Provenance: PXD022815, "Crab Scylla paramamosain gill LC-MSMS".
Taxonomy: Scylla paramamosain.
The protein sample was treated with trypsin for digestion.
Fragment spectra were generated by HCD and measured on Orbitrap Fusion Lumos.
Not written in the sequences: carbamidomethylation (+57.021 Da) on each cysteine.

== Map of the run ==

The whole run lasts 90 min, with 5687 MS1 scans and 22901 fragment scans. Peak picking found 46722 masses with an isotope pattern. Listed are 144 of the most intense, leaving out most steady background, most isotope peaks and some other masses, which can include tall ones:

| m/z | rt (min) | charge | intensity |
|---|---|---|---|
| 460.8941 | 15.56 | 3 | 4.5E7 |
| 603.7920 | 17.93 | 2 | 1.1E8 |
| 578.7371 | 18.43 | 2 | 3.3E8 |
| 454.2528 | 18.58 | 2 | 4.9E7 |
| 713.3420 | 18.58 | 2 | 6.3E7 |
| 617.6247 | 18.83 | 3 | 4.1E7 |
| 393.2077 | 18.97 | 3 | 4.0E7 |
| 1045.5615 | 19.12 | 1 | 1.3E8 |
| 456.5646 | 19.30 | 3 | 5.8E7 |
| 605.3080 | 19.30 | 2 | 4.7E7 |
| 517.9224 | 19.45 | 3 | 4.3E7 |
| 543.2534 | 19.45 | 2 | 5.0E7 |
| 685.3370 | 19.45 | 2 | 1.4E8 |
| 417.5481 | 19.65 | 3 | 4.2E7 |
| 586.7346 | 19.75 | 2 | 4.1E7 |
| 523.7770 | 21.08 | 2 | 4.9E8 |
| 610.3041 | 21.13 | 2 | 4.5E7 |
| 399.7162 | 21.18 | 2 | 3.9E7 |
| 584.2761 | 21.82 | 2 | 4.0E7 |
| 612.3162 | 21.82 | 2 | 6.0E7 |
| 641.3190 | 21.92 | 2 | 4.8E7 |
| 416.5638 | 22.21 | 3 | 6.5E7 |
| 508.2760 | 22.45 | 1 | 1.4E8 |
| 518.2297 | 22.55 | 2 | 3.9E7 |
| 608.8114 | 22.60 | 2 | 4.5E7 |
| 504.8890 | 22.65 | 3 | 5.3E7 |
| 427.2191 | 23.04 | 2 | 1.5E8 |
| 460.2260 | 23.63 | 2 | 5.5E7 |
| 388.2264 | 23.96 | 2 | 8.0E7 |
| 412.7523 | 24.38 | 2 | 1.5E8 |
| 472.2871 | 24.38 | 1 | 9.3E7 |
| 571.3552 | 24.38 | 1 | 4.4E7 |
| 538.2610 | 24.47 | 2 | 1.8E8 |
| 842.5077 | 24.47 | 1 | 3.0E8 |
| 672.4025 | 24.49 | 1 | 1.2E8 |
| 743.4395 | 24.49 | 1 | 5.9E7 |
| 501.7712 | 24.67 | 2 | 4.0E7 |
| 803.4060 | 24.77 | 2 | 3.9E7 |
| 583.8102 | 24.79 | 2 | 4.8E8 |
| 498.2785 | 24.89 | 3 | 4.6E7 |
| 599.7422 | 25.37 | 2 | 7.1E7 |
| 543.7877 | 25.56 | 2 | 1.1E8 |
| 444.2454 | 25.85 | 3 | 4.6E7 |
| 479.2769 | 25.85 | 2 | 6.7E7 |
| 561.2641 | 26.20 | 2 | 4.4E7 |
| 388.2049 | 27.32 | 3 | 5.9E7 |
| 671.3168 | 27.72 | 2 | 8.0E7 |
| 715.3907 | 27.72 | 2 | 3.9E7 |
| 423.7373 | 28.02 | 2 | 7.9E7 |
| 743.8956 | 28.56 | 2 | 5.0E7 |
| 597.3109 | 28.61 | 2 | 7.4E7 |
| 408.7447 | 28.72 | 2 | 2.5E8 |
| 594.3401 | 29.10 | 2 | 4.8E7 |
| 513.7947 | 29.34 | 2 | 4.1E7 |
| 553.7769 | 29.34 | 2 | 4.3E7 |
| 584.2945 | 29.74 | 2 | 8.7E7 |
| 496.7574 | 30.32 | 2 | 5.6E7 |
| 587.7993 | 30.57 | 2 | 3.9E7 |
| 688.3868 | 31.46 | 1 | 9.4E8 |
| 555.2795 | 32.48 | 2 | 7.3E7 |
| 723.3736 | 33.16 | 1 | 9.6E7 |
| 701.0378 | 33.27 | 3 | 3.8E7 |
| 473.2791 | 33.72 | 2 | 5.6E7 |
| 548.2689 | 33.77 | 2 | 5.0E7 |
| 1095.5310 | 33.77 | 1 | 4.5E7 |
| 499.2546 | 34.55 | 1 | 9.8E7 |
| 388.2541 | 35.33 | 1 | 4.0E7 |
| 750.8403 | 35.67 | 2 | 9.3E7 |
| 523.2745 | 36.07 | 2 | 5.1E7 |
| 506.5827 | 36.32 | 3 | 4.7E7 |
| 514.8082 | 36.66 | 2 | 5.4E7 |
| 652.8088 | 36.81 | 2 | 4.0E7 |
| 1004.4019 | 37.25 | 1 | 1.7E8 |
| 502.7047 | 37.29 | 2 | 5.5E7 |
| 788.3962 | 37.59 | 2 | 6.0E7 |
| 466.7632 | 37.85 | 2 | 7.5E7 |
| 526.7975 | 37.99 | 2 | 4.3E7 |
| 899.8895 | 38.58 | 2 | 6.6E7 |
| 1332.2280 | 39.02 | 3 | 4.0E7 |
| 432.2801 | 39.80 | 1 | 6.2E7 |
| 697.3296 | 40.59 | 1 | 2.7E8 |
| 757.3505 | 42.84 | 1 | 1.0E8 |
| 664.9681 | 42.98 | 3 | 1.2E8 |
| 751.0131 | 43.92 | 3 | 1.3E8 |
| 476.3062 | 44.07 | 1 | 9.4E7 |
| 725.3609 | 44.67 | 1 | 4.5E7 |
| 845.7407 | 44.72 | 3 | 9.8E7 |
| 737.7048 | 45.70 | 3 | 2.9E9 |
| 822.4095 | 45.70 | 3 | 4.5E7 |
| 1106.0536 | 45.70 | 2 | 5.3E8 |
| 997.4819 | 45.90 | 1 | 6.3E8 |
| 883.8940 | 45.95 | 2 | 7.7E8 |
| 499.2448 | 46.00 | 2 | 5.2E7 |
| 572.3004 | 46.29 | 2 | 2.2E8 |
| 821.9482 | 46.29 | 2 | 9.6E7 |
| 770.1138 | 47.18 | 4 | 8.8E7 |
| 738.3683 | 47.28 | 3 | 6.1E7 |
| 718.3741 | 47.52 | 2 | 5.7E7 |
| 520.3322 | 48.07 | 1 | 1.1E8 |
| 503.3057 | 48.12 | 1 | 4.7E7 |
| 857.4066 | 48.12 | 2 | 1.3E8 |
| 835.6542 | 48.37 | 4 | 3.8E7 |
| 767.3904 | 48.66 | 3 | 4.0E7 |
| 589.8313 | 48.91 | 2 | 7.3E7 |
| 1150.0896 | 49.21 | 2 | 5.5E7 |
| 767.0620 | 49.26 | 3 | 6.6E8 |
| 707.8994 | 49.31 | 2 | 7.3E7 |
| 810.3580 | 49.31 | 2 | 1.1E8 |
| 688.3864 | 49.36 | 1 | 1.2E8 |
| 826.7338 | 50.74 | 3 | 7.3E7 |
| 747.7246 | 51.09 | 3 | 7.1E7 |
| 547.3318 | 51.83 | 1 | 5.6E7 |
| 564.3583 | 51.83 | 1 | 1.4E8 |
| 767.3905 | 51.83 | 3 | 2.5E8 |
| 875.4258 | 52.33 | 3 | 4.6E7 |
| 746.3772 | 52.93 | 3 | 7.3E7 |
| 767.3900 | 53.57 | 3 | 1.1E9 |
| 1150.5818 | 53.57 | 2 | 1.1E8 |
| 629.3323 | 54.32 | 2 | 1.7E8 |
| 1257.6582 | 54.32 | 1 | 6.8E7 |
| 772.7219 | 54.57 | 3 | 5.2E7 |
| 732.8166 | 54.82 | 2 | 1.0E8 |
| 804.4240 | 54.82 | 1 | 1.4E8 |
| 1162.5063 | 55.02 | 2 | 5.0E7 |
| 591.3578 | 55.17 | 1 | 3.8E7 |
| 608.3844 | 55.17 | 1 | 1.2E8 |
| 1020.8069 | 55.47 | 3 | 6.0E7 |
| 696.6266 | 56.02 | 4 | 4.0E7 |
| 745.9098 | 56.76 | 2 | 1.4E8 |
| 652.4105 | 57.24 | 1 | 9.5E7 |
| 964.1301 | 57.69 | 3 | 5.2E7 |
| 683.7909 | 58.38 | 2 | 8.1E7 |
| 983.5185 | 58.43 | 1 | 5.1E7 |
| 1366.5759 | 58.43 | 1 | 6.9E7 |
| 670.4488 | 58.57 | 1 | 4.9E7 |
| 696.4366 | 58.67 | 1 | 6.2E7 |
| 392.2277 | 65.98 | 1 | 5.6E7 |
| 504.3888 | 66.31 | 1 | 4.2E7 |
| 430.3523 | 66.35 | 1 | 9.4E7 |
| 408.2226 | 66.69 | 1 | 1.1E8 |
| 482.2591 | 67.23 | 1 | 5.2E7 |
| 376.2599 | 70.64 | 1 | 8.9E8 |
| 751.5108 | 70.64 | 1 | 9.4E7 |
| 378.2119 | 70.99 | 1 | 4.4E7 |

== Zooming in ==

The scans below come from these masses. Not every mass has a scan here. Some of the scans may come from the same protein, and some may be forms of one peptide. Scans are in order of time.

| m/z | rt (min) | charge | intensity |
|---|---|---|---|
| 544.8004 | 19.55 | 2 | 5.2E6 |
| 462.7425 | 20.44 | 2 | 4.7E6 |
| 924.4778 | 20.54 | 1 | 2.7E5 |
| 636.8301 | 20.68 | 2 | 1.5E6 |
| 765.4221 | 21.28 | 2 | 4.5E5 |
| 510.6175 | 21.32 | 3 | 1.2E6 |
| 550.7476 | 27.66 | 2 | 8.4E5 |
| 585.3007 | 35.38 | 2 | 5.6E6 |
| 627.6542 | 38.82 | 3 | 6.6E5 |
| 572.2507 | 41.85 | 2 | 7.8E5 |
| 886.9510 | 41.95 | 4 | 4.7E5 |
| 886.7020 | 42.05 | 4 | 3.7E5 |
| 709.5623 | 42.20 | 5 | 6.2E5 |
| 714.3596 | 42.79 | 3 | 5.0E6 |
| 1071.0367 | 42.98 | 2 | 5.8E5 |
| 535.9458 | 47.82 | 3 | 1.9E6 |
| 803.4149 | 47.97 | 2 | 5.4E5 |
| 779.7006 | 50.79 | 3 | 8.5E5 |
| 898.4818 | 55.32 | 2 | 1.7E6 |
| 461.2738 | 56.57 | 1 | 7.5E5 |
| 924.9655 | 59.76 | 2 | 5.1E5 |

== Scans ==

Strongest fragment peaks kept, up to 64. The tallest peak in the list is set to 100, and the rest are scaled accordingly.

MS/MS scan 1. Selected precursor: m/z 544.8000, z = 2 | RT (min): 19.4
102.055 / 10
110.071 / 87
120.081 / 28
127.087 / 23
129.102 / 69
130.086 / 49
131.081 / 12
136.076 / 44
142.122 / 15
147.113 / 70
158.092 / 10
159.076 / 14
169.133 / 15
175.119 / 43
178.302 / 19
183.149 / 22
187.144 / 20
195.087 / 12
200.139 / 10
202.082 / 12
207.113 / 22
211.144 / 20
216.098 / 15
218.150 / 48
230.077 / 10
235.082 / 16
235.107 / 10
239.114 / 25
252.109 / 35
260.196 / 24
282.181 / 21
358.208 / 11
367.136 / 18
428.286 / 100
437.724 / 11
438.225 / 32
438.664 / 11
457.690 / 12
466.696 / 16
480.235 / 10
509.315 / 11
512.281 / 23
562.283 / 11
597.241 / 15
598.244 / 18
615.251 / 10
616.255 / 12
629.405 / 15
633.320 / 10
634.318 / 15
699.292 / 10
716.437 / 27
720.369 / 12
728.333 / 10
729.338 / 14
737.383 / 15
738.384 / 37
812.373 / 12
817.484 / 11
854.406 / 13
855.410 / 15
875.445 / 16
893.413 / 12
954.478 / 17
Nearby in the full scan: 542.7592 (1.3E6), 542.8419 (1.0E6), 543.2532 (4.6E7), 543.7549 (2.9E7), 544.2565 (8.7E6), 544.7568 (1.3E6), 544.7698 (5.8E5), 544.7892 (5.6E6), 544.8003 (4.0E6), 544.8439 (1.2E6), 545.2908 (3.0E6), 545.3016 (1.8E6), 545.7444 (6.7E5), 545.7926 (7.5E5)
Candidate sequences:
* ASNTSSIPIAK (moderate, 65%)
Peaks accounted for: 147.113 = y1, 218.150 = y2, 428.286 = y4, 159.076 = b2, 129.102 = y1-H2O, 130.086 = y1-NH3, 200.139 = y2-H2O, 131.081 = a2, 282.181 = int. PIA

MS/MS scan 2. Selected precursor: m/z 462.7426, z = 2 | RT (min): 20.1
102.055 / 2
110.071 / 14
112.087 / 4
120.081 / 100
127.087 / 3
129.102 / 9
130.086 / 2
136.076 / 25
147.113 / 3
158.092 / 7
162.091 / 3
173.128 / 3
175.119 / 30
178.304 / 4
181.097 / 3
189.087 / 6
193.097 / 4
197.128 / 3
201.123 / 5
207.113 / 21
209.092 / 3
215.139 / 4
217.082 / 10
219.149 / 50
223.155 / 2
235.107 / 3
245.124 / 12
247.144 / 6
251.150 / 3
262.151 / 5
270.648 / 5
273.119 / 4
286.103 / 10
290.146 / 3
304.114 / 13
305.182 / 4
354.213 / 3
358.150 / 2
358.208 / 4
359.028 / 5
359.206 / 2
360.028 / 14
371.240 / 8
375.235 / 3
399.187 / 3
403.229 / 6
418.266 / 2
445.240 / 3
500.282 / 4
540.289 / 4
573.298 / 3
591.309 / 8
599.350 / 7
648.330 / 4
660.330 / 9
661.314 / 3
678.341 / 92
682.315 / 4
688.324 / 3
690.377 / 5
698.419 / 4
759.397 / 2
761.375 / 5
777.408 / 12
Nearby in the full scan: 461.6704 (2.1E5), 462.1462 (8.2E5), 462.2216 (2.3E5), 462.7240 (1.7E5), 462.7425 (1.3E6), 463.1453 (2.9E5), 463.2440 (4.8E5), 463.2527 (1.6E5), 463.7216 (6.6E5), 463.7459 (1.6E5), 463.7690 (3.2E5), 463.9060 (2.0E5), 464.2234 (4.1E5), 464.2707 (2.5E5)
Candidate sequences:
* FVSESLSR (very strong, 99%)
Peaks accounted for: 175.119 = y1, 262.151 = y2, 375.235 = y3, 591.309 = y5, 678.341 = y6, 777.408 = y7, 247.144 = b2, 158.092 = y1-NH3, 245.124 = y2-NH3, 358.208 = y3-NH3, 445.240 = y4-NH3, 573.298 = y5-H2O, 660.330 = y6-H2O, 661.314 = y6-NH3, 759.397 = y7-H2O, 219.149 = a2, 173.128 = int. SL-CO, 189.087 = int. SE-CO, 201.123 = int. SL, 217.082 = int. SE, 286.103 = int. SES-H2O, 304.114 = int. SES, 102.055 = immonium E, 112.087 = immonium R-NH3, 120.081 = immonium F

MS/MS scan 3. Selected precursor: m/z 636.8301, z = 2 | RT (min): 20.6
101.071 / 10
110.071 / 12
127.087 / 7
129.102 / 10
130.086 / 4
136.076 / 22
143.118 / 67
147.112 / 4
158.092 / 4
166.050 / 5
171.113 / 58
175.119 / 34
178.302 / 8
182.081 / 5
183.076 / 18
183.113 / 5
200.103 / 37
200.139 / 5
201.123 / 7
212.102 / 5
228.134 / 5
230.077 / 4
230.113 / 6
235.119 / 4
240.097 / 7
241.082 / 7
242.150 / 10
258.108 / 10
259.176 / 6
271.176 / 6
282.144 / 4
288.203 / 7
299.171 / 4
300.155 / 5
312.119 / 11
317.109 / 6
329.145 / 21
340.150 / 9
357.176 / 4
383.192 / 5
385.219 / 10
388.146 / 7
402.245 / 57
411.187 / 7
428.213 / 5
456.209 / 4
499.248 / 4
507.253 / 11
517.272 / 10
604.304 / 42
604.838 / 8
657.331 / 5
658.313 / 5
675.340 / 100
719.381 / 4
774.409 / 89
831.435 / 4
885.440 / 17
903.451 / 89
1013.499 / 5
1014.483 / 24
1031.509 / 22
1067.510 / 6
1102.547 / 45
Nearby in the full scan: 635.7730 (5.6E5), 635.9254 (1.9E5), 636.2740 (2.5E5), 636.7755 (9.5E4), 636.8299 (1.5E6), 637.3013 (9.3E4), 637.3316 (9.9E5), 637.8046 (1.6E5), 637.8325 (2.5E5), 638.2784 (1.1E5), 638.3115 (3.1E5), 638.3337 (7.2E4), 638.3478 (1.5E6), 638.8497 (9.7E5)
Candidate sequences:
* AVAQEVASDNIR (very strong, 99%)
Peaks accounted for: 175.119 = y1, 288.203 = y2, 402.245 = y3, 517.272 = y4, 604.304 = y5, 675.340 = y6, 774.409 = y7, 903.451 = y8, 1031.509 = y9, 1102.547 = y10, 171.113 = b2, 242.150 = b3, 499.248 = b5, 158.092 = y1-NH3, 271.176 = y2-NH3, 385.219 = y3-NH3, 657.331 = y6-H2O, 658.313 = y6-NH3, 885.440 = y8-H2O, 1013.499 = y9-H2O, 1014.483 = y9-NH3, 507.253 = y9-H2O²⁺, 143.118 = a2, 200.103 = int. AQ, 200.139 = int. NI-CO, 228.134 = int. NI, 230.077 = int. DN, 230.113 = int. QE-CO, 240.097 = int. QE-H2O, 258.108 = int. QE, 282.144 = int. EVA-H2O, 299.171 = int. VAQ, 300.155 = int. EVA, 317.109 = int. SDN, 329.145 = int. AQE, 357.176 = int. QEV, 388.146 = int. ASDN, 428.213 = int. VAQE, 101.071 = immonium Q

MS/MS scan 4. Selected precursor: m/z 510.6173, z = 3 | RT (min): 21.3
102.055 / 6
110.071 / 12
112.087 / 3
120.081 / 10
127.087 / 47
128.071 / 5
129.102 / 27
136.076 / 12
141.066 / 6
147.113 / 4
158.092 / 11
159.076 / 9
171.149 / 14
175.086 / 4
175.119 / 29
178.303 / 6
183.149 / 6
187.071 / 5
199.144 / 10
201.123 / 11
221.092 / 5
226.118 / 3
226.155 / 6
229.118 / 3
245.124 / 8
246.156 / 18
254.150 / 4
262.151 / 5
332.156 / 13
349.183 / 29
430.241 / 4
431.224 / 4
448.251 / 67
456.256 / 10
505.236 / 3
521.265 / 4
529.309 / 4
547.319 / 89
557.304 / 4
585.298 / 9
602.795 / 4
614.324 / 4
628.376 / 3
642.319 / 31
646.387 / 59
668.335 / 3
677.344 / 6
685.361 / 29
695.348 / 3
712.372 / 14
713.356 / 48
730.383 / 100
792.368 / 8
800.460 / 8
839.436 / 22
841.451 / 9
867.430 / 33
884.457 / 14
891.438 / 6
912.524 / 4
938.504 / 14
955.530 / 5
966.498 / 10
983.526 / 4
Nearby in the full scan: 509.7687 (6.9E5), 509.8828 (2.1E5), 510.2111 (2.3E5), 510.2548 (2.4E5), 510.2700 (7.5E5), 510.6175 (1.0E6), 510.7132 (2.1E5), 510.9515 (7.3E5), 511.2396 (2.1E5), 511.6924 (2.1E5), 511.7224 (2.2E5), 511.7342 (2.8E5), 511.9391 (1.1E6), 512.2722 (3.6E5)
Candidate sequences:
* RLGEEGAK(+43.01)VVVSSR (strong, 90%)
Peaks accounted for: 175.119 = y1, 262.151 = y2, 349.183 = y3, 448.251 = y4, 547.319 = y5, 646.387 = y6, 456.256 = b4, 585.298 = b5, 642.319 = b6, 713.356 = b7, 884.457 = b8, 983.526 = b9, 158.092 = y1-NH3, 245.124 = y2-NH3, 332.156 = y3-NH3, 430.241 = y4-H2O, 431.224 = y4-NH3, 529.309 = y5-H2O, 628.376 = y6-H2O, 800.460 = y7-NH3, 127.087 = b2-NH3²⁺, 695.348 = b7-H2O, 867.430 = b8-NH3, 966.498 = b9-NH3, 557.304 = a5, 614.324 = a6, 685.361 = a7, 955.530 = a9, 159.076 = int. GE-CO, 171.149 = int. VV-CO, 187.071 = int. GE, 199.144 = int. VV, 102.055 = immonium E, 112.087 = immonium R-NH3

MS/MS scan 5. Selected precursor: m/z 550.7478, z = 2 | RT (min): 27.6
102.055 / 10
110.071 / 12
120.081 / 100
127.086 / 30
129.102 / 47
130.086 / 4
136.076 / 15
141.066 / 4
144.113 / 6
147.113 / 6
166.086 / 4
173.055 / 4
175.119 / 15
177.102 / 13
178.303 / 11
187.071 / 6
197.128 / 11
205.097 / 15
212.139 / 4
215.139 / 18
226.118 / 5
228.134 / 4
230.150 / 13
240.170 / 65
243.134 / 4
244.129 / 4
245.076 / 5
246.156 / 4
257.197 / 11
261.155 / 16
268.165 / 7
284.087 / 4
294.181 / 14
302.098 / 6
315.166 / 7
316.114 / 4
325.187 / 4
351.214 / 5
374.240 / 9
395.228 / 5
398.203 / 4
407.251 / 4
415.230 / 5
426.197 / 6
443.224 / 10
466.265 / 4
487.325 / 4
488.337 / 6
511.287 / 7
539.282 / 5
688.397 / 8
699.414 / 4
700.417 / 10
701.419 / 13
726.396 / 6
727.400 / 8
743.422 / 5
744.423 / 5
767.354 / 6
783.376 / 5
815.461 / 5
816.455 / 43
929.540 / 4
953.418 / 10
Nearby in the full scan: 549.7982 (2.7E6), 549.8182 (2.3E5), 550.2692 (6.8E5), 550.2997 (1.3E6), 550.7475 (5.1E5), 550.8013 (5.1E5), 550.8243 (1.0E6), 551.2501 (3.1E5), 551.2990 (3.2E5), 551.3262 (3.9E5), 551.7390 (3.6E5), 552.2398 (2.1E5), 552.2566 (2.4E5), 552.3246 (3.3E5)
Candidate sequences:
* FGEGDEATKF (strong, 95%)
Peaks accounted for: 166.086 = y1, 294.181 = y2, 395.228 = y3, 466.265 = y4, 767.354 = y7, 953.418 = y9, 205.097 = b2, 177.102 = a2, 284.087 = int. EGD-H2O, 302.098 = int. EGD, 316.114 = int. DEA, 102.055 = immonium E, 120.081 = immonium F

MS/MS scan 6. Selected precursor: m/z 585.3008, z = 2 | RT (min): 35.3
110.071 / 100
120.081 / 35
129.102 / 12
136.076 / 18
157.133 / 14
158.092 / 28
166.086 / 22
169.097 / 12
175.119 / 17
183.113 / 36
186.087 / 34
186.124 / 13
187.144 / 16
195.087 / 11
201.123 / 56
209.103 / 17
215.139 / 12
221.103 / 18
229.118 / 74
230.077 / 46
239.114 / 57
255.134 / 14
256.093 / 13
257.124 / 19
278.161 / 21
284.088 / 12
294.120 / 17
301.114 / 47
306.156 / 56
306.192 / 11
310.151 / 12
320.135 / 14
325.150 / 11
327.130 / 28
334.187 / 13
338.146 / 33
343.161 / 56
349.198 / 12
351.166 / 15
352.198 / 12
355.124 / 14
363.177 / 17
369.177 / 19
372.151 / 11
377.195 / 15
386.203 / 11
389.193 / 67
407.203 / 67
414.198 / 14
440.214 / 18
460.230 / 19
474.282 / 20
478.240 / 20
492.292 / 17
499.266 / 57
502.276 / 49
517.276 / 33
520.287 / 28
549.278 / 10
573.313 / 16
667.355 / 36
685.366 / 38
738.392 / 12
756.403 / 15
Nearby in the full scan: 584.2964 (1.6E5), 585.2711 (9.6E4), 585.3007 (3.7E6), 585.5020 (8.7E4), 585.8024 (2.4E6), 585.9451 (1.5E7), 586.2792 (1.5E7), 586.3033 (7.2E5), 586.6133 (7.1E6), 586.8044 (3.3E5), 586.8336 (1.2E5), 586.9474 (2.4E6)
Candidate sequences:
* LDNAAPAHTIF (very strong, 99%)
Peaks accounted for: 166.086 = y1, 517.276 = y4, 685.366 = y6, 756.403 = y7, 229.118 = b2, 343.161 = b3, 414.198 = b4, 499.266 = y4-H2O, 667.355 = y6-H2O, 738.392 = y7-H2O, 325.150 = b3-H2O, 201.123 = a2, 386.203 = a4, 257.124 = int. NAA, 301.114 = int. DNA, 306.156 = int. PAH, 310.151 = int. AHT, 334.187 = int. HTI-H2O, 352.198 = int. HTI, 372.151 = int. DNAA, 377.195 = int. APAH, 407.203 = int. PAHT, 520.287 = int. PAHTI, 110.071 = immonium H, 120.081 = immonium F

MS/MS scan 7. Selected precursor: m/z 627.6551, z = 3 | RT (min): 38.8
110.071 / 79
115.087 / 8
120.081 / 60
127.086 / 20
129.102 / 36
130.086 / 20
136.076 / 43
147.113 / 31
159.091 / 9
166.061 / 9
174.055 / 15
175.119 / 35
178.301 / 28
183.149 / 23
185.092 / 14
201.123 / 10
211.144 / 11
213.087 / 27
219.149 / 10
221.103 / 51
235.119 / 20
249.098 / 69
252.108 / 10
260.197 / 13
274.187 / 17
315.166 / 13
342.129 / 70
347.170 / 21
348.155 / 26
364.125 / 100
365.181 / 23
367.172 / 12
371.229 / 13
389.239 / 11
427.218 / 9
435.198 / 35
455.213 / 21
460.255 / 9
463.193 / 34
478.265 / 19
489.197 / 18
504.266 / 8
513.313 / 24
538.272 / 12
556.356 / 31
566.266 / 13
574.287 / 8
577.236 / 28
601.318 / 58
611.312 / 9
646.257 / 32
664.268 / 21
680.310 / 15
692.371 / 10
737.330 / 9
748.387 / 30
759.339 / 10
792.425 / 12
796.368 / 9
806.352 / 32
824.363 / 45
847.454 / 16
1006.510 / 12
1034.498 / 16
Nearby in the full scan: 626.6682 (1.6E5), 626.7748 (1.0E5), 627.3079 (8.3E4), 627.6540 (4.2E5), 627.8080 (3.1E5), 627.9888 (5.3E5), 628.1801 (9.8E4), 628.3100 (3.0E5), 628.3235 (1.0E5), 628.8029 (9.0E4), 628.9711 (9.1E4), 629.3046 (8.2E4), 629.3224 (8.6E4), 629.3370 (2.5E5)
Candidate sequences:
* GSGGGIHGGGSPIVFPDEIK (very strong, 99%)
Peaks accounted for: 147.113 = y1, 260.197 = y2, 389.239 = y3, 504.266 = y4, 601.318 = y5, 748.387 = y6, 847.454 = y7, 566.266 = b7, 680.310 = b9, 737.330 = b10, 824.363 = b11, 1034.498 = b13, 129.102 = y1-H2O, 130.086 = y1-NH3, 371.229 = y3-H2O, 806.352 = b11-H2O, 538.272 = a7, 796.368 = a11, 1006.510 = a13, 252.108 = int. HGG, 342.129 = int. PDE, 455.213 = int. PDEI, 489.197 = int. FPDE, 110.071 = immonium H, 120.081 = immonium F

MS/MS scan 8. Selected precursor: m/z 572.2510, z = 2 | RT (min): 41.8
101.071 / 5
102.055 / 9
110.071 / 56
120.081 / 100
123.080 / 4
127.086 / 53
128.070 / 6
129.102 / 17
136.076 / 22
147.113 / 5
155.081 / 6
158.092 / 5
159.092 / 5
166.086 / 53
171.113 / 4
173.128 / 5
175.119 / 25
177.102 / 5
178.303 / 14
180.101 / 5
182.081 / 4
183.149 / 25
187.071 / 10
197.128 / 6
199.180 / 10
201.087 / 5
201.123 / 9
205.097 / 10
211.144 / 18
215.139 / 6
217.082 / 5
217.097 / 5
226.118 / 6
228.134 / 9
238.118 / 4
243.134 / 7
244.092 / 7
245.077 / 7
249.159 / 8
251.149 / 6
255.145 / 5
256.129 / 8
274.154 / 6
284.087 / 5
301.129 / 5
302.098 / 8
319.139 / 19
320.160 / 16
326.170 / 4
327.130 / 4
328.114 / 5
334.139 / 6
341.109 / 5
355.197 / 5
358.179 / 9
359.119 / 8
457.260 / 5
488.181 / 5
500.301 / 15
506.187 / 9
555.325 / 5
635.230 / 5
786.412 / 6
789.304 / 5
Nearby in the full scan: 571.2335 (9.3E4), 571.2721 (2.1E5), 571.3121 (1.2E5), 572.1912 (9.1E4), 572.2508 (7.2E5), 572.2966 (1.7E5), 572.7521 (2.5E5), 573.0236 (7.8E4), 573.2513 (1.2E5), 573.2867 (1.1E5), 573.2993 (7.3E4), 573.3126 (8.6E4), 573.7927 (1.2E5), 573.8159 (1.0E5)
Candidate sequences: none found

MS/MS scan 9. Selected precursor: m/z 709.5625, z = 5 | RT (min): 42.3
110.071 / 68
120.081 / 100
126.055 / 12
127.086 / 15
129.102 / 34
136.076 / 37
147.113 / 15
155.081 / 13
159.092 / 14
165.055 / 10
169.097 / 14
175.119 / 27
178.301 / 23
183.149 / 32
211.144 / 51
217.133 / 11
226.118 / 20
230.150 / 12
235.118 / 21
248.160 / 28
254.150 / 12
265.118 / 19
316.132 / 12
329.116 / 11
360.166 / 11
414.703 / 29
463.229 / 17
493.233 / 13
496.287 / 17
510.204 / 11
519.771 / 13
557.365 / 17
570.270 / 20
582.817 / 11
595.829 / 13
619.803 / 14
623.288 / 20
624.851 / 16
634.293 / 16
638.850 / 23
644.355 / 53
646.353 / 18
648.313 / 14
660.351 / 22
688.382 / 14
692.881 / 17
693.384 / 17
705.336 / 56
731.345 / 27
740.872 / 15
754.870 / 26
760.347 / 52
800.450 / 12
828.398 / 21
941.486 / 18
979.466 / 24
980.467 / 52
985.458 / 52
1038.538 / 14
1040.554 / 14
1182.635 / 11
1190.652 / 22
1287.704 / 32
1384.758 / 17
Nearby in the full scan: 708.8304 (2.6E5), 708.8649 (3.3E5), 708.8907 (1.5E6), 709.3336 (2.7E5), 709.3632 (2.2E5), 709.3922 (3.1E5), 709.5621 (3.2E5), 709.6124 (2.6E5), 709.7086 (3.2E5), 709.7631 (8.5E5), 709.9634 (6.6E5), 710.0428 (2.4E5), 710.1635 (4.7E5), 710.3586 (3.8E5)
Candidate sequences:
* GSGGGGHIHPQPGVGGGVVGGGSFFPPPVGHGGEPLVTK (strong, 90%)
Peaks accounted for: 147.113 = y1, 248.160 = y2, 557.365 = y5, 800.450 = y8, 1190.652 = y12, 595.829 = y12²⁺, 1287.704 = y13, 644.355 = y13²⁺, 1384.758 = y14, 692.881 = y14²⁺, 510.204 = b7, 623.288 = b8, 760.347 = b9, 985.458 = b11, 493.233 = b11²⁺, 570.270 = b13²⁺, 619.803 = b14²⁺, 648.313 = b15²⁺, 705.336 = b17²⁺, 754.870 = b18²⁺, 129.102 = y1-H2O, 230.150 = y2-H2O, 127.086 = int. PG-CO, 155.081 = int. PG, 183.149 = int. PL-CO, 211.144 = int. PL, 226.118 = int. PQ, 235.118 = int. HP, 254.150 = int. PGV, 110.071 = immonium H, 120.081 = immonium F, 693.384 = y14²⁺ 13C

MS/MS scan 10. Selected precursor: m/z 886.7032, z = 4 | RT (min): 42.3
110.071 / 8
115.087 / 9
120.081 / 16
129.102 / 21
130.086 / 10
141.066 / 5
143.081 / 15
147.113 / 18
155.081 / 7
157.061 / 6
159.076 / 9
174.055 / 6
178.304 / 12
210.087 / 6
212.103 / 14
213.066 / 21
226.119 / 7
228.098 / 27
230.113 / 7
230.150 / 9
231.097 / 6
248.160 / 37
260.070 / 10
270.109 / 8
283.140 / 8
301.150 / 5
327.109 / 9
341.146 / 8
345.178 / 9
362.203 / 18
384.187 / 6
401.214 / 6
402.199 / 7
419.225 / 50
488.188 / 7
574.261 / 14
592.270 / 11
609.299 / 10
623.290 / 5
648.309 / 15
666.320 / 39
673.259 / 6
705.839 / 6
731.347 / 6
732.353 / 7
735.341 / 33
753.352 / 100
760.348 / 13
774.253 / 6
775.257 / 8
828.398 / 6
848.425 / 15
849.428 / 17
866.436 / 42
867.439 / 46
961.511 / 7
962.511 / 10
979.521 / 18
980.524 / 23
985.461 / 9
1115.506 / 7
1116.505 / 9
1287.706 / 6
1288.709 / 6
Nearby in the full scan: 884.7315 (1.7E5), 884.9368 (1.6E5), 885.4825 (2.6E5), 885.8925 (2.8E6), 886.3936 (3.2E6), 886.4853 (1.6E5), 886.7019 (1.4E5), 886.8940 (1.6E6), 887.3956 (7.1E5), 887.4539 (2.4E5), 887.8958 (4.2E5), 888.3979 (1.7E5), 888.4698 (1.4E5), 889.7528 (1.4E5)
Same neutral mass as scan 9, at another charge and at about the same time. Shared peaks include scan 9's b8, b9, b11, b15²⁺, y1, y2 and y13.
Candidate sequences:
* GSGGGGHIHPQPGVGGGVVGGGSFFPPPVGHGGEPLVTK (weak, 60%)
Peaks accounted for: 147.113 = y1, 248.160 = y2, 1287.706 = y13, 623.290 = b8, 760.348 = b9, 985.461 = b11, 648.309 = b15²⁺, 129.102 = y1-H2O, 130.086 = y1-NH3, 230.150 = y2-H2O, 732.353 = a9, 110.071 = immonium H, 120.081 = immonium F, 1288.709 = y13 13C

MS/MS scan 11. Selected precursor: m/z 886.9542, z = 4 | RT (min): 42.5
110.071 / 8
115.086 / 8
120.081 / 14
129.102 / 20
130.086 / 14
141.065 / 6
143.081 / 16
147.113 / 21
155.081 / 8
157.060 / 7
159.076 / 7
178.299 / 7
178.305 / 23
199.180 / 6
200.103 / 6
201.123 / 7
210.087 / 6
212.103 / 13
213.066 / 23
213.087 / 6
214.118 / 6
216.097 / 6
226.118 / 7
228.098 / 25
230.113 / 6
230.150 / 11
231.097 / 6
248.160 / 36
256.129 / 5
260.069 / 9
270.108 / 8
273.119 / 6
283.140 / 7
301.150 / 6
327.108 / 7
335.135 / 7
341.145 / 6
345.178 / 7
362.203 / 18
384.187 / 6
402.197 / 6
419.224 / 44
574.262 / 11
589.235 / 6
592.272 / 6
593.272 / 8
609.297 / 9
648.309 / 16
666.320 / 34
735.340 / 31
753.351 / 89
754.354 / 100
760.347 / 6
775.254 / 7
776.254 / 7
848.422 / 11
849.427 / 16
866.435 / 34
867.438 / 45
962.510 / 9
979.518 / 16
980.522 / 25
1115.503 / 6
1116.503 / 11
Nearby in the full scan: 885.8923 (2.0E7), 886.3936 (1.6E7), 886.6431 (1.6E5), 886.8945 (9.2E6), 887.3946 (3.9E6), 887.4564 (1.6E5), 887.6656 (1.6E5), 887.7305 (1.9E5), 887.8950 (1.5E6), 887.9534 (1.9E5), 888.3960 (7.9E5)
Candidate sequences:
* GSGGGGHIHPQPGVGGGVVGGGSFFPPPVGHGGEPLVTK via the M+1 peak (weak, 60%)
Peaks accounted for: 147.113 = y1, 248.160 = y2, 760.347 = b9, 648.309 = b15²⁺, 129.102 = y1-H2O, 130.086 = y1-NH3, 230.150 = y2-H2O, 110.071 = immonium H, 120.081 = immonium F

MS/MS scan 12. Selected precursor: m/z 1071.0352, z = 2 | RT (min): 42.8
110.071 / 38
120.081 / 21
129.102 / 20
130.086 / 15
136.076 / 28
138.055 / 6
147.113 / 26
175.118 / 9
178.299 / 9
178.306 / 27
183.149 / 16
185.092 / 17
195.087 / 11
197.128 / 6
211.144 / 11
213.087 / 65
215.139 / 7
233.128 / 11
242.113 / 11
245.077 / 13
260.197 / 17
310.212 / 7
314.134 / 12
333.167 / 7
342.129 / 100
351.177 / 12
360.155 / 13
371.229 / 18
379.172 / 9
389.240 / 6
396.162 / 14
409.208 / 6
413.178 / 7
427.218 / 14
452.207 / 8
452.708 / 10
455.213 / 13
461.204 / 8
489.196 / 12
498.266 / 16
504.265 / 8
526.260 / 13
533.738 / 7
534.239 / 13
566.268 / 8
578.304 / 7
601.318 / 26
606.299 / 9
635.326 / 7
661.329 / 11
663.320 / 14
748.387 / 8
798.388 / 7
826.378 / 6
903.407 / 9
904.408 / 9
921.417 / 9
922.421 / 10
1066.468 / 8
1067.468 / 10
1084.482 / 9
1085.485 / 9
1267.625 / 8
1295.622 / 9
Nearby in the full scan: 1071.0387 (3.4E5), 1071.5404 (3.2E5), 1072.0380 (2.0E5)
Compared with scan 7, the neutral mass is about 260.11 Da heavier. The peaks in common include that scan's y1, y2, y3, y4, y5 and y6. Shifted by that mass: that scan's b7 to 826.378 (b9 here), b11 to 1084.482 (b13 here).
Candidate sequences:
* YPGSGGGIHGGGSPIVFPDEIK (strong, 90%)
Peaks accounted for: 147.113 = y1, 260.197 = y2, 389.240 = y3, 504.265 = y4, 601.318 = y5, 748.387 = y6, 826.378 = b9, 1084.482 = b13, 129.102 = y1-H2O, 130.086 = y1-NH3, 371.229 = y3-H2O, 922.421 = b11-H2O, 1066.468 = b13-H2O, 533.738 = b13-H2O²⁺, 233.128 = a2, 798.388 = a9, 242.113 = int. PGS, 310.212 = int. PIV, 342.129 = int. PDE, 360.155 = int. FPD, 413.178 = int. PGSGGG, 455.213 = int. PDEI, 489.196 = int. FPDE, 110.071 = immonium H, 120.081 = immonium F, 136.076 = immonium Y, 1067.468 = b13-H2O 13C, 1085.485 = b13 13C

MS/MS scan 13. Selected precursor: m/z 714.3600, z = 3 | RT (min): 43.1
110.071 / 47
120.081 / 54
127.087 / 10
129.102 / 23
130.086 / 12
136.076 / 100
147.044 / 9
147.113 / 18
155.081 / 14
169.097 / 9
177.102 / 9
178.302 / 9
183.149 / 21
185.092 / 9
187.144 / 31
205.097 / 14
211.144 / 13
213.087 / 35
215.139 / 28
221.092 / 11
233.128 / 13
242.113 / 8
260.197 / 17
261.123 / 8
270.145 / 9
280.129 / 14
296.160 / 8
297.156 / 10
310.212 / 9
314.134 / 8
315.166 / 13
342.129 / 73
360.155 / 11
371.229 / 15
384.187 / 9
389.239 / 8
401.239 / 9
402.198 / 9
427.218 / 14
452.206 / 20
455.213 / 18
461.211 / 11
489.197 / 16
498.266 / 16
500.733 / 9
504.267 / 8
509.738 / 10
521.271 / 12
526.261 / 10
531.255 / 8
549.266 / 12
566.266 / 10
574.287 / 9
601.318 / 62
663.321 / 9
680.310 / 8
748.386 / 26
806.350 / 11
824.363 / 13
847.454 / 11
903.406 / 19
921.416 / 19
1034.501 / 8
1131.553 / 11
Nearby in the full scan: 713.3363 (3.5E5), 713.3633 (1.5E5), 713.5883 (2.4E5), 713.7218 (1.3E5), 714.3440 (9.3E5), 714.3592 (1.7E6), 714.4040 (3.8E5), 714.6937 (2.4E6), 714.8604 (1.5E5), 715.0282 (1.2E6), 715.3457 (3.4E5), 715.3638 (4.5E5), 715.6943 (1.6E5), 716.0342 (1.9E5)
Same neutral mass as scan 12, in a different charge state and at about the same time. The peaks in common include that scan's y1, y2, y3, y4, y5 and y6.
Candidate sequences:
* YPGSGGGIHGGGSPIVFPDEIK (strong, 90%)
Peaks accounted for: 147.113 = y1, 260.197 = y2, 389.239 = y3, 504.267 = y4, 601.318 = y5, 748.386 = y6, 847.454 = y7, 261.123 = b2, 129.102 = y1-H2O, 130.086 = y1-NH3, 371.229 = y3-H2O, 233.128 = a2, 242.113 = int. PGS, 310.212 = int. PIV, 342.129 = int. PDE, 360.155 = int. FPD, 455.213 = int. PDEI, 489.197 = int. FPDE, 110.071 = immonium H, 120.081 = immonium F, 136.076 = immonium Y

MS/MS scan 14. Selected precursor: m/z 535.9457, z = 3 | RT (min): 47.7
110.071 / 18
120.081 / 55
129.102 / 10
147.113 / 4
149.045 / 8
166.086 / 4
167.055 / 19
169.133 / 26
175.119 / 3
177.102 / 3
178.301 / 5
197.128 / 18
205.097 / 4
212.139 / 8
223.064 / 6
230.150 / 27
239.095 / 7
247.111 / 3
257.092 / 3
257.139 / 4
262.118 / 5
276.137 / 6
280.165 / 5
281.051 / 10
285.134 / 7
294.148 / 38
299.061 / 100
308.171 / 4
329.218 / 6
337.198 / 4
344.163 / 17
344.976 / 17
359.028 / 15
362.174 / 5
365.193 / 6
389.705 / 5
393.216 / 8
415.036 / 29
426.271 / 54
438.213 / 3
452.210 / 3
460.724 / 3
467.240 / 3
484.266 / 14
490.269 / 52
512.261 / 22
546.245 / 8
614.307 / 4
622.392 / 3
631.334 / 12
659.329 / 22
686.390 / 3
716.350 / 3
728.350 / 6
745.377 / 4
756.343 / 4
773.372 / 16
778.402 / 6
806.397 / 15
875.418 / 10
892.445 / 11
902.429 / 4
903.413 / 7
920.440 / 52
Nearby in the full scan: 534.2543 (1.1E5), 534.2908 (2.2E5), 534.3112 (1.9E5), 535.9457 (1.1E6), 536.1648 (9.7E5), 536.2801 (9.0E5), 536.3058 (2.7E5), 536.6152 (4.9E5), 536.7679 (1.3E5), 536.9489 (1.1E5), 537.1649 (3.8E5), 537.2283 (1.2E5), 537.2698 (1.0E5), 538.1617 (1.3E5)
Candidate sequences:
* FGGLHFFNPVPVM(+15.99)K (very strong, 99%)
Peaks accounted for: 147.113 = y1, 294.148 = y2, 393.216 = y3, 490.269 = y4, 686.390 = y6, 205.097 = b2, 262.118 = b3, 512.261 = b5, 659.329 = b6, 806.397 = b7, 920.440 = b8, 460.724 = b8²⁺, 129.102 = y1-H2O, 230.150 = y2-CH4SO, 276.137 = y2-H2O, 329.218 = y3-CH4SO, 426.271 = y4-CH4SO, 622.392 = y6-CH4SO, 902.429 = b8-H2O, 903.413 = b8-NH3, 452.210 = b8-NH3²⁺, 177.102 = a2, 484.266 = a5, 631.334 = a6, 778.402 = a7, 892.445 = a8, 308.171 = int. GLH, 344.163 = int. PVM(+15.99), 365.193 = int. GGLH, 546.245 = int. HFFN, 110.071 = immonium H, 120.081 = immonium F

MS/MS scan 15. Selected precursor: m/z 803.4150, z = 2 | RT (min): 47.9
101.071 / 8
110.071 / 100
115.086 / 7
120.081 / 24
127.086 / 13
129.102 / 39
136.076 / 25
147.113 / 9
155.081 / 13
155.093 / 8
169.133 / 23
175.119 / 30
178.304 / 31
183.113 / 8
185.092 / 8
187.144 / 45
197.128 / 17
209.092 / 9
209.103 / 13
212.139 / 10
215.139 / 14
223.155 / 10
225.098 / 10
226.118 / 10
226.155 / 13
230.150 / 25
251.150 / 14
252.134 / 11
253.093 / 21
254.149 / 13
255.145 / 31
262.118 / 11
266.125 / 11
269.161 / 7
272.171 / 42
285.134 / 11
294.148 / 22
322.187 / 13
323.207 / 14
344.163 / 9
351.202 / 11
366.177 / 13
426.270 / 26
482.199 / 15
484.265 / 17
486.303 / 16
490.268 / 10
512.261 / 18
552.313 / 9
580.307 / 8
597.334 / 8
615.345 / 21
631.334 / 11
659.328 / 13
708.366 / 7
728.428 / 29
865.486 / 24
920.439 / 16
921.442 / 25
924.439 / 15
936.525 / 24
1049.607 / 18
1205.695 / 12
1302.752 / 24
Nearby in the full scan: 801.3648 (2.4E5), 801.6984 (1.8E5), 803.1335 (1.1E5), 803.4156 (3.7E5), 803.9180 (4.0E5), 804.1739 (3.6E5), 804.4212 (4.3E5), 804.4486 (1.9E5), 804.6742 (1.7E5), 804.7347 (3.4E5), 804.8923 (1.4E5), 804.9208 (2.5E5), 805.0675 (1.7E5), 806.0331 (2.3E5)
The same neutral mass as scan 14, in a different charge state and at about the same time. Shared peaks include that scan's b3, b5, b6, b8, y1, y2 and y4.
Candidate sequences:
* FGGLHFFNPVPVM(+15.99)K (very strong, 99%)
Peaks accounted for: 147.113 = y1, 294.148 = y2, 490.268 = y4, 262.118 = b3, 512.261 = b5, 659.328 = b6, 920.439 = b8, 129.102 = y1-H2O, 230.150 = y2-CH4SO, 426.270 = y4-CH4SO, 484.265 = a5, 631.334 = a6, 110.071 = immonium H, 120.081 = immonium F

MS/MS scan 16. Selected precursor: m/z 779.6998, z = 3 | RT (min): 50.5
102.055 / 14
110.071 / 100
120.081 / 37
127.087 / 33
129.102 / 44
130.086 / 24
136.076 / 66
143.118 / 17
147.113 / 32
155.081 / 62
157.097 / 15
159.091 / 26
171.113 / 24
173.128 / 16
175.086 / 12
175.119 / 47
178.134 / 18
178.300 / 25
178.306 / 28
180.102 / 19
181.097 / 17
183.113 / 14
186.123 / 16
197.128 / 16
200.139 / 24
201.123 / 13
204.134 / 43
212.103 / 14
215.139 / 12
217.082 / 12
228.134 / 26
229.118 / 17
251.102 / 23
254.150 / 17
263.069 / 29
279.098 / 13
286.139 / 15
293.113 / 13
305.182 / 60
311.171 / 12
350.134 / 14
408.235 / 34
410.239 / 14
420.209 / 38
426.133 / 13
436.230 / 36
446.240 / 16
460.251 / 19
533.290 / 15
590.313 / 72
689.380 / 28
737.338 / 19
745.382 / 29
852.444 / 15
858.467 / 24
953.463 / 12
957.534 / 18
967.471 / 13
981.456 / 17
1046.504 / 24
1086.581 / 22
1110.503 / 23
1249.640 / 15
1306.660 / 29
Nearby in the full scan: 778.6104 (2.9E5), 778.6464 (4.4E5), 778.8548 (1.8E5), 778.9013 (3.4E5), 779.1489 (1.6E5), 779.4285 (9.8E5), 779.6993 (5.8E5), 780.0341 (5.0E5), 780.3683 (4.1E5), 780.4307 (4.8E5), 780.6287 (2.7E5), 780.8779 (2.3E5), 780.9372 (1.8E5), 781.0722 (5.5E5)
Candidate sequences:
* LGAGHPM(+15.99)GPFELM(+15.99)DYVGLDTGK (very strong, 99%)
Peaks accounted for: 147.113 = y1, 204.134 = y2, 305.182 = y3, 420.209 = y4, 590.313 = y6, 689.380 = y7, 852.444 = y8, 967.471 = y9, 171.113 = b2, 436.230 = b5, 737.338 = b8, 981.456 = b10, 1110.503 = b11, 129.102 = y1-H2O, 130.086 = y1-NH3, 186.123 = y2-H2O, 1046.504 = b11-CH4SO, 143.118 = a2, 408.235 = a5, 953.463 = a10, 127.087 = int. GP-CO, 155.081 = int. GP, 157.097 = int. VG, 201.123 = int. LD-CO, 217.082 = int. DT, 229.118 = int. LD, 251.102 = int. DY-CO, 263.069 = int. M(+15.99)D, 279.098 = int. DY, 286.139 = int. GLD, 426.133 = int. M(+15.99)DY, 102.055 = immonium E, 110.071 = immonium H, 120.081 = immonium F, 136.076 = immonium Y

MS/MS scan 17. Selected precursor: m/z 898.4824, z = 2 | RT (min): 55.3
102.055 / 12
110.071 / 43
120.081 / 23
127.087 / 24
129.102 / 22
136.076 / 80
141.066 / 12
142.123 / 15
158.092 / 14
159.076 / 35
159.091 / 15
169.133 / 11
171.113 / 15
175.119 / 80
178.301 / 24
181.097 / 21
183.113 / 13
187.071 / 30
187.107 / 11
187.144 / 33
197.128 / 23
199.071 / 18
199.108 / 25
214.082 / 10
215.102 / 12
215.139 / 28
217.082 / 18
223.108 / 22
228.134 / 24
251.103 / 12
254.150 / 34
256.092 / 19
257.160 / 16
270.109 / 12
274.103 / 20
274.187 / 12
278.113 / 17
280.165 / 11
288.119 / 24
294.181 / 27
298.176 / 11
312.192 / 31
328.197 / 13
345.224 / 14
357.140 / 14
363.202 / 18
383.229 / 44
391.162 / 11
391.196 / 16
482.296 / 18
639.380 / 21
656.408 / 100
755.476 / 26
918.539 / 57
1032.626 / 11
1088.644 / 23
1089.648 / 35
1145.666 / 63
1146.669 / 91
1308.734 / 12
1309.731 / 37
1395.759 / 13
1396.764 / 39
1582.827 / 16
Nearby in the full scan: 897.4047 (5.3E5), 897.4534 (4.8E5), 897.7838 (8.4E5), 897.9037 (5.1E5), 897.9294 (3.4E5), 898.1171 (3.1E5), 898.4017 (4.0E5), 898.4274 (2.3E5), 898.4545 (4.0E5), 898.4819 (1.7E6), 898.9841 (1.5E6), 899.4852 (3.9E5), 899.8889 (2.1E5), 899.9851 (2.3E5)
Candidate sequences:
* ITGESYGGIYVPTLAVR (very strong, 99%)
Peaks accounted for: 175.119 = y1, 274.187 = y2, 345.224 = y3, 656.408 = y6, 755.476 = y7, 918.539 = y8, 1088.644 = y10, 1145.666 = y11, 1308.734 = y12, 1395.759 = y13, 215.139 = b2, 158.092 = y1-NH3, 257.160 = y2-NH3, 328.197 = y3-NH3, 639.380 = y6-NH3, 197.128 = b2-H2O, 254.150 = b3-H2O, 187.144 = a2, 141.066 = int. TG-H2O, 159.076 = int. TG, 171.113 = int. GI, 181.097 = int. PT-H2O, 187.071 = int. GE, 199.071 = int. ES-H2O, 199.108 = int. PT, 217.082 = int. ES, 223.108 = int. SY-CO, 228.134 = int. GGI, 251.103 = int. SY, 256.092 = int. GES-H2O, 270.109 = int. TGE-H2O, 274.103 = int. GES, 278.113 = int. YGG, 280.165 = int. VPT-H2O, 288.119 = int. TGE, 294.181 = int. PTL-H2O, 298.176 = int. VPT, 312.192 = int. PTL, 383.229 = int. PTLA, 391.196 = int. YGGI, 482.296 = int. PTLAV, 102.055 = immonium E, 136.076 = immonium Y

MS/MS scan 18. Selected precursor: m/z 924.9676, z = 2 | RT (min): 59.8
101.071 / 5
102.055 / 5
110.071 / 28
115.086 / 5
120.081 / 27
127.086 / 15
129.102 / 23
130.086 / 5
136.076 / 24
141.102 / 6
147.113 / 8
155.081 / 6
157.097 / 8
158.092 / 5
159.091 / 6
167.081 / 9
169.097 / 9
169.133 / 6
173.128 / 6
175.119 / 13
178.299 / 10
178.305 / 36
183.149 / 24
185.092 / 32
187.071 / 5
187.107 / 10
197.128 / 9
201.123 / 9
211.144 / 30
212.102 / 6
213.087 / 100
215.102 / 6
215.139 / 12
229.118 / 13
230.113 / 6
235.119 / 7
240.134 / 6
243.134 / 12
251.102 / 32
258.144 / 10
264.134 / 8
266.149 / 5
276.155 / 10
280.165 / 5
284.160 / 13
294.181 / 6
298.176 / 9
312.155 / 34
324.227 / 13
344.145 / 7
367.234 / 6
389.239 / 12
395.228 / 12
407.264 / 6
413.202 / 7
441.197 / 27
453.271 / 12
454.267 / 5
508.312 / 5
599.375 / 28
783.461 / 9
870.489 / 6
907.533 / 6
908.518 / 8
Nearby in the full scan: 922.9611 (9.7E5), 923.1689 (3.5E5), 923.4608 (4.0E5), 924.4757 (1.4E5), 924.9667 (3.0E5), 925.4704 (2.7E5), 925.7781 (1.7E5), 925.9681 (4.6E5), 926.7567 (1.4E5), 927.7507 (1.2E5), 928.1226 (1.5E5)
Candidate sequences:
* DYPDVEIFSPSPLLEK (strong, 85%)
Peaks accounted for: 147.113 = y1, 276.155 = y2, 389.239 = y3, 599.375 = y5, 783.461 = y7, 870.489 = y8, 129.102 = y1-H2O, 130.086 = y1-NH3, 258.144 = y2-H2O, 251.102 = a2, 280.165 = int. SPL-H2O, 298.176 = int. SPL, 312.155 = int. PDV, 324.227 = int. PLL, 344.145 = int. DVE, 395.228 = int. PSPL, 441.197 = int. PDVE, 453.271 = int. PLLE, 508.312 = int. PSPLL, 102.055 = immonium E, 120.081 = immonium F, 136.076 = immonium Y

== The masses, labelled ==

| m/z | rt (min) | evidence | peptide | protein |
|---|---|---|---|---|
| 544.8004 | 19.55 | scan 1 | ASNTSSIPIAK (uncertain) | 3-hydroxyacyl-CoA dehydrogenase (A0AAW0TFN9), if the peptide is right |
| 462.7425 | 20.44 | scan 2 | FVSESLSR | 3-hydroxyacyl-CoA dehydrogenase (A0AAW0TFN9) |
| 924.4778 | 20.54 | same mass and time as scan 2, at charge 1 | FVSESLSR | 3-hydroxyacyl-CoA dehydrogenase (A0AAW0TFN9) |
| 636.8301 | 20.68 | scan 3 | AVAQEVASDNIR | Dehydrogenase/reductase SDR family member 4 (A0AAW0SPR3) |
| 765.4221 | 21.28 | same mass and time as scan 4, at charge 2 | RLGEEGAK(+43.01)VVVSSR | Dehydrogenase/reductase SDR family member 4 (A0AAW0SPR3) |
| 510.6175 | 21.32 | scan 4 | RLGEEGAK(+43.01)VVVSSR | Dehydrogenase/reductase SDR family member 4 (A0AAW0SPR3) |
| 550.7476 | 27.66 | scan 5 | FGEGDEATKF | 3-hydroxyacyl-CoA dehydrogenase (A0AAW0TFN9) |
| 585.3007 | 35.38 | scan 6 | LDNAAPAHTIF | 3-hydroxyacyl-CoA dehydrogenase (A0AAW0TFN9) |
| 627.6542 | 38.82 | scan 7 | GSGGGIHGGGSPIVFPDEIK | C-type lectin domain-containing protein (A0AAW0TXA8) |
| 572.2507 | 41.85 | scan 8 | unknown | - |
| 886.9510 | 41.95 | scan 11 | GSGGGGHIHPQPGVGGGVVGGGSFFPPPVGHGGEPLVTK via the M+1 peak (uncertain) | C-type lectin domain-containing protein (A0AAW0TXA8), if the peptide is right |
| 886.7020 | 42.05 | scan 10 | GSGGGGHIHPQPGVGGGVVGGGSFFPPPVGHGGEPLVTK (uncertain) | C-type lectin domain-containing protein (A0AAW0TXA8), if the peptide is right |
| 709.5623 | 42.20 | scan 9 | GSGGGGHIHPQPGVGGGVVGGGSFFPPPVGHGGEPLVTK | C-type lectin domain-containing protein (A0AAW0TXA8) |
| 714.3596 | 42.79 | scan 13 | YPGSGGGIHGGGSPIVFPDEIK | C-type lectin domain-containing protein (A0AAW0TXA8) |
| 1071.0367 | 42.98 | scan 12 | YPGSGGGIHGGGSPIVFPDEIK | C-type lectin domain-containing protein (A0AAW0TXA8) |
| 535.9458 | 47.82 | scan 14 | FGGLHFFNPVPVM(+15.99)K | 3-hydroxyacyl-CoA dehydrogenase (A0AAW0TFN9) |
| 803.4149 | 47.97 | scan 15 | FGGLHFFNPVPVM(+15.99)K | 3-hydroxyacyl-CoA dehydrogenase (A0AAW0TFN9) |
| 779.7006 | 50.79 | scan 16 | LGAGHPM(+15.99)GPFELM(+15.99)DYVGLDTGK | 3-hydroxyacyl-CoA dehydrogenase (A0AAW0TFN9) |
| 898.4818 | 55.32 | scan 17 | ITGESYGGIYVPTLAVR | Carboxypeptidase (A0AAW0SZJ9) |
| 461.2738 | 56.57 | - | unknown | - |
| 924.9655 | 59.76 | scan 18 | DYPDVEIFSPSPLLEK | 3-hydroxyacyl-CoA dehydrogenase (A0AAW0TFN9) |

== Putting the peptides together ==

- Scans 2, 5, 6, 14, 15, 16 and 18: 6 peptides of 3-hydroxyacyl-CoA dehydrogenase (O3P69_016416, A0AAW0TFN9). These scans cover residues 77-93, 128-138, 160-173, 244-265 and 274-289 of its 309 residues. Scan 1 may belong here too.
- Scans 3 and 4: 2 peptides of Dehydrogenase/reductase SDR family member 4 (O3P69_009962, A0AAW0SPR3). These scans cover residues 53-66 and 197-208 of its 280 residues.
- Scans 7, 9, 12 and 13: 3 peptides of C-type lectin domain-containing protein (O3P69_014646, A0AAW0TXA8). These scans cover residues 56-116 of its 565 residues. Scans 10 and 11 may belong here too.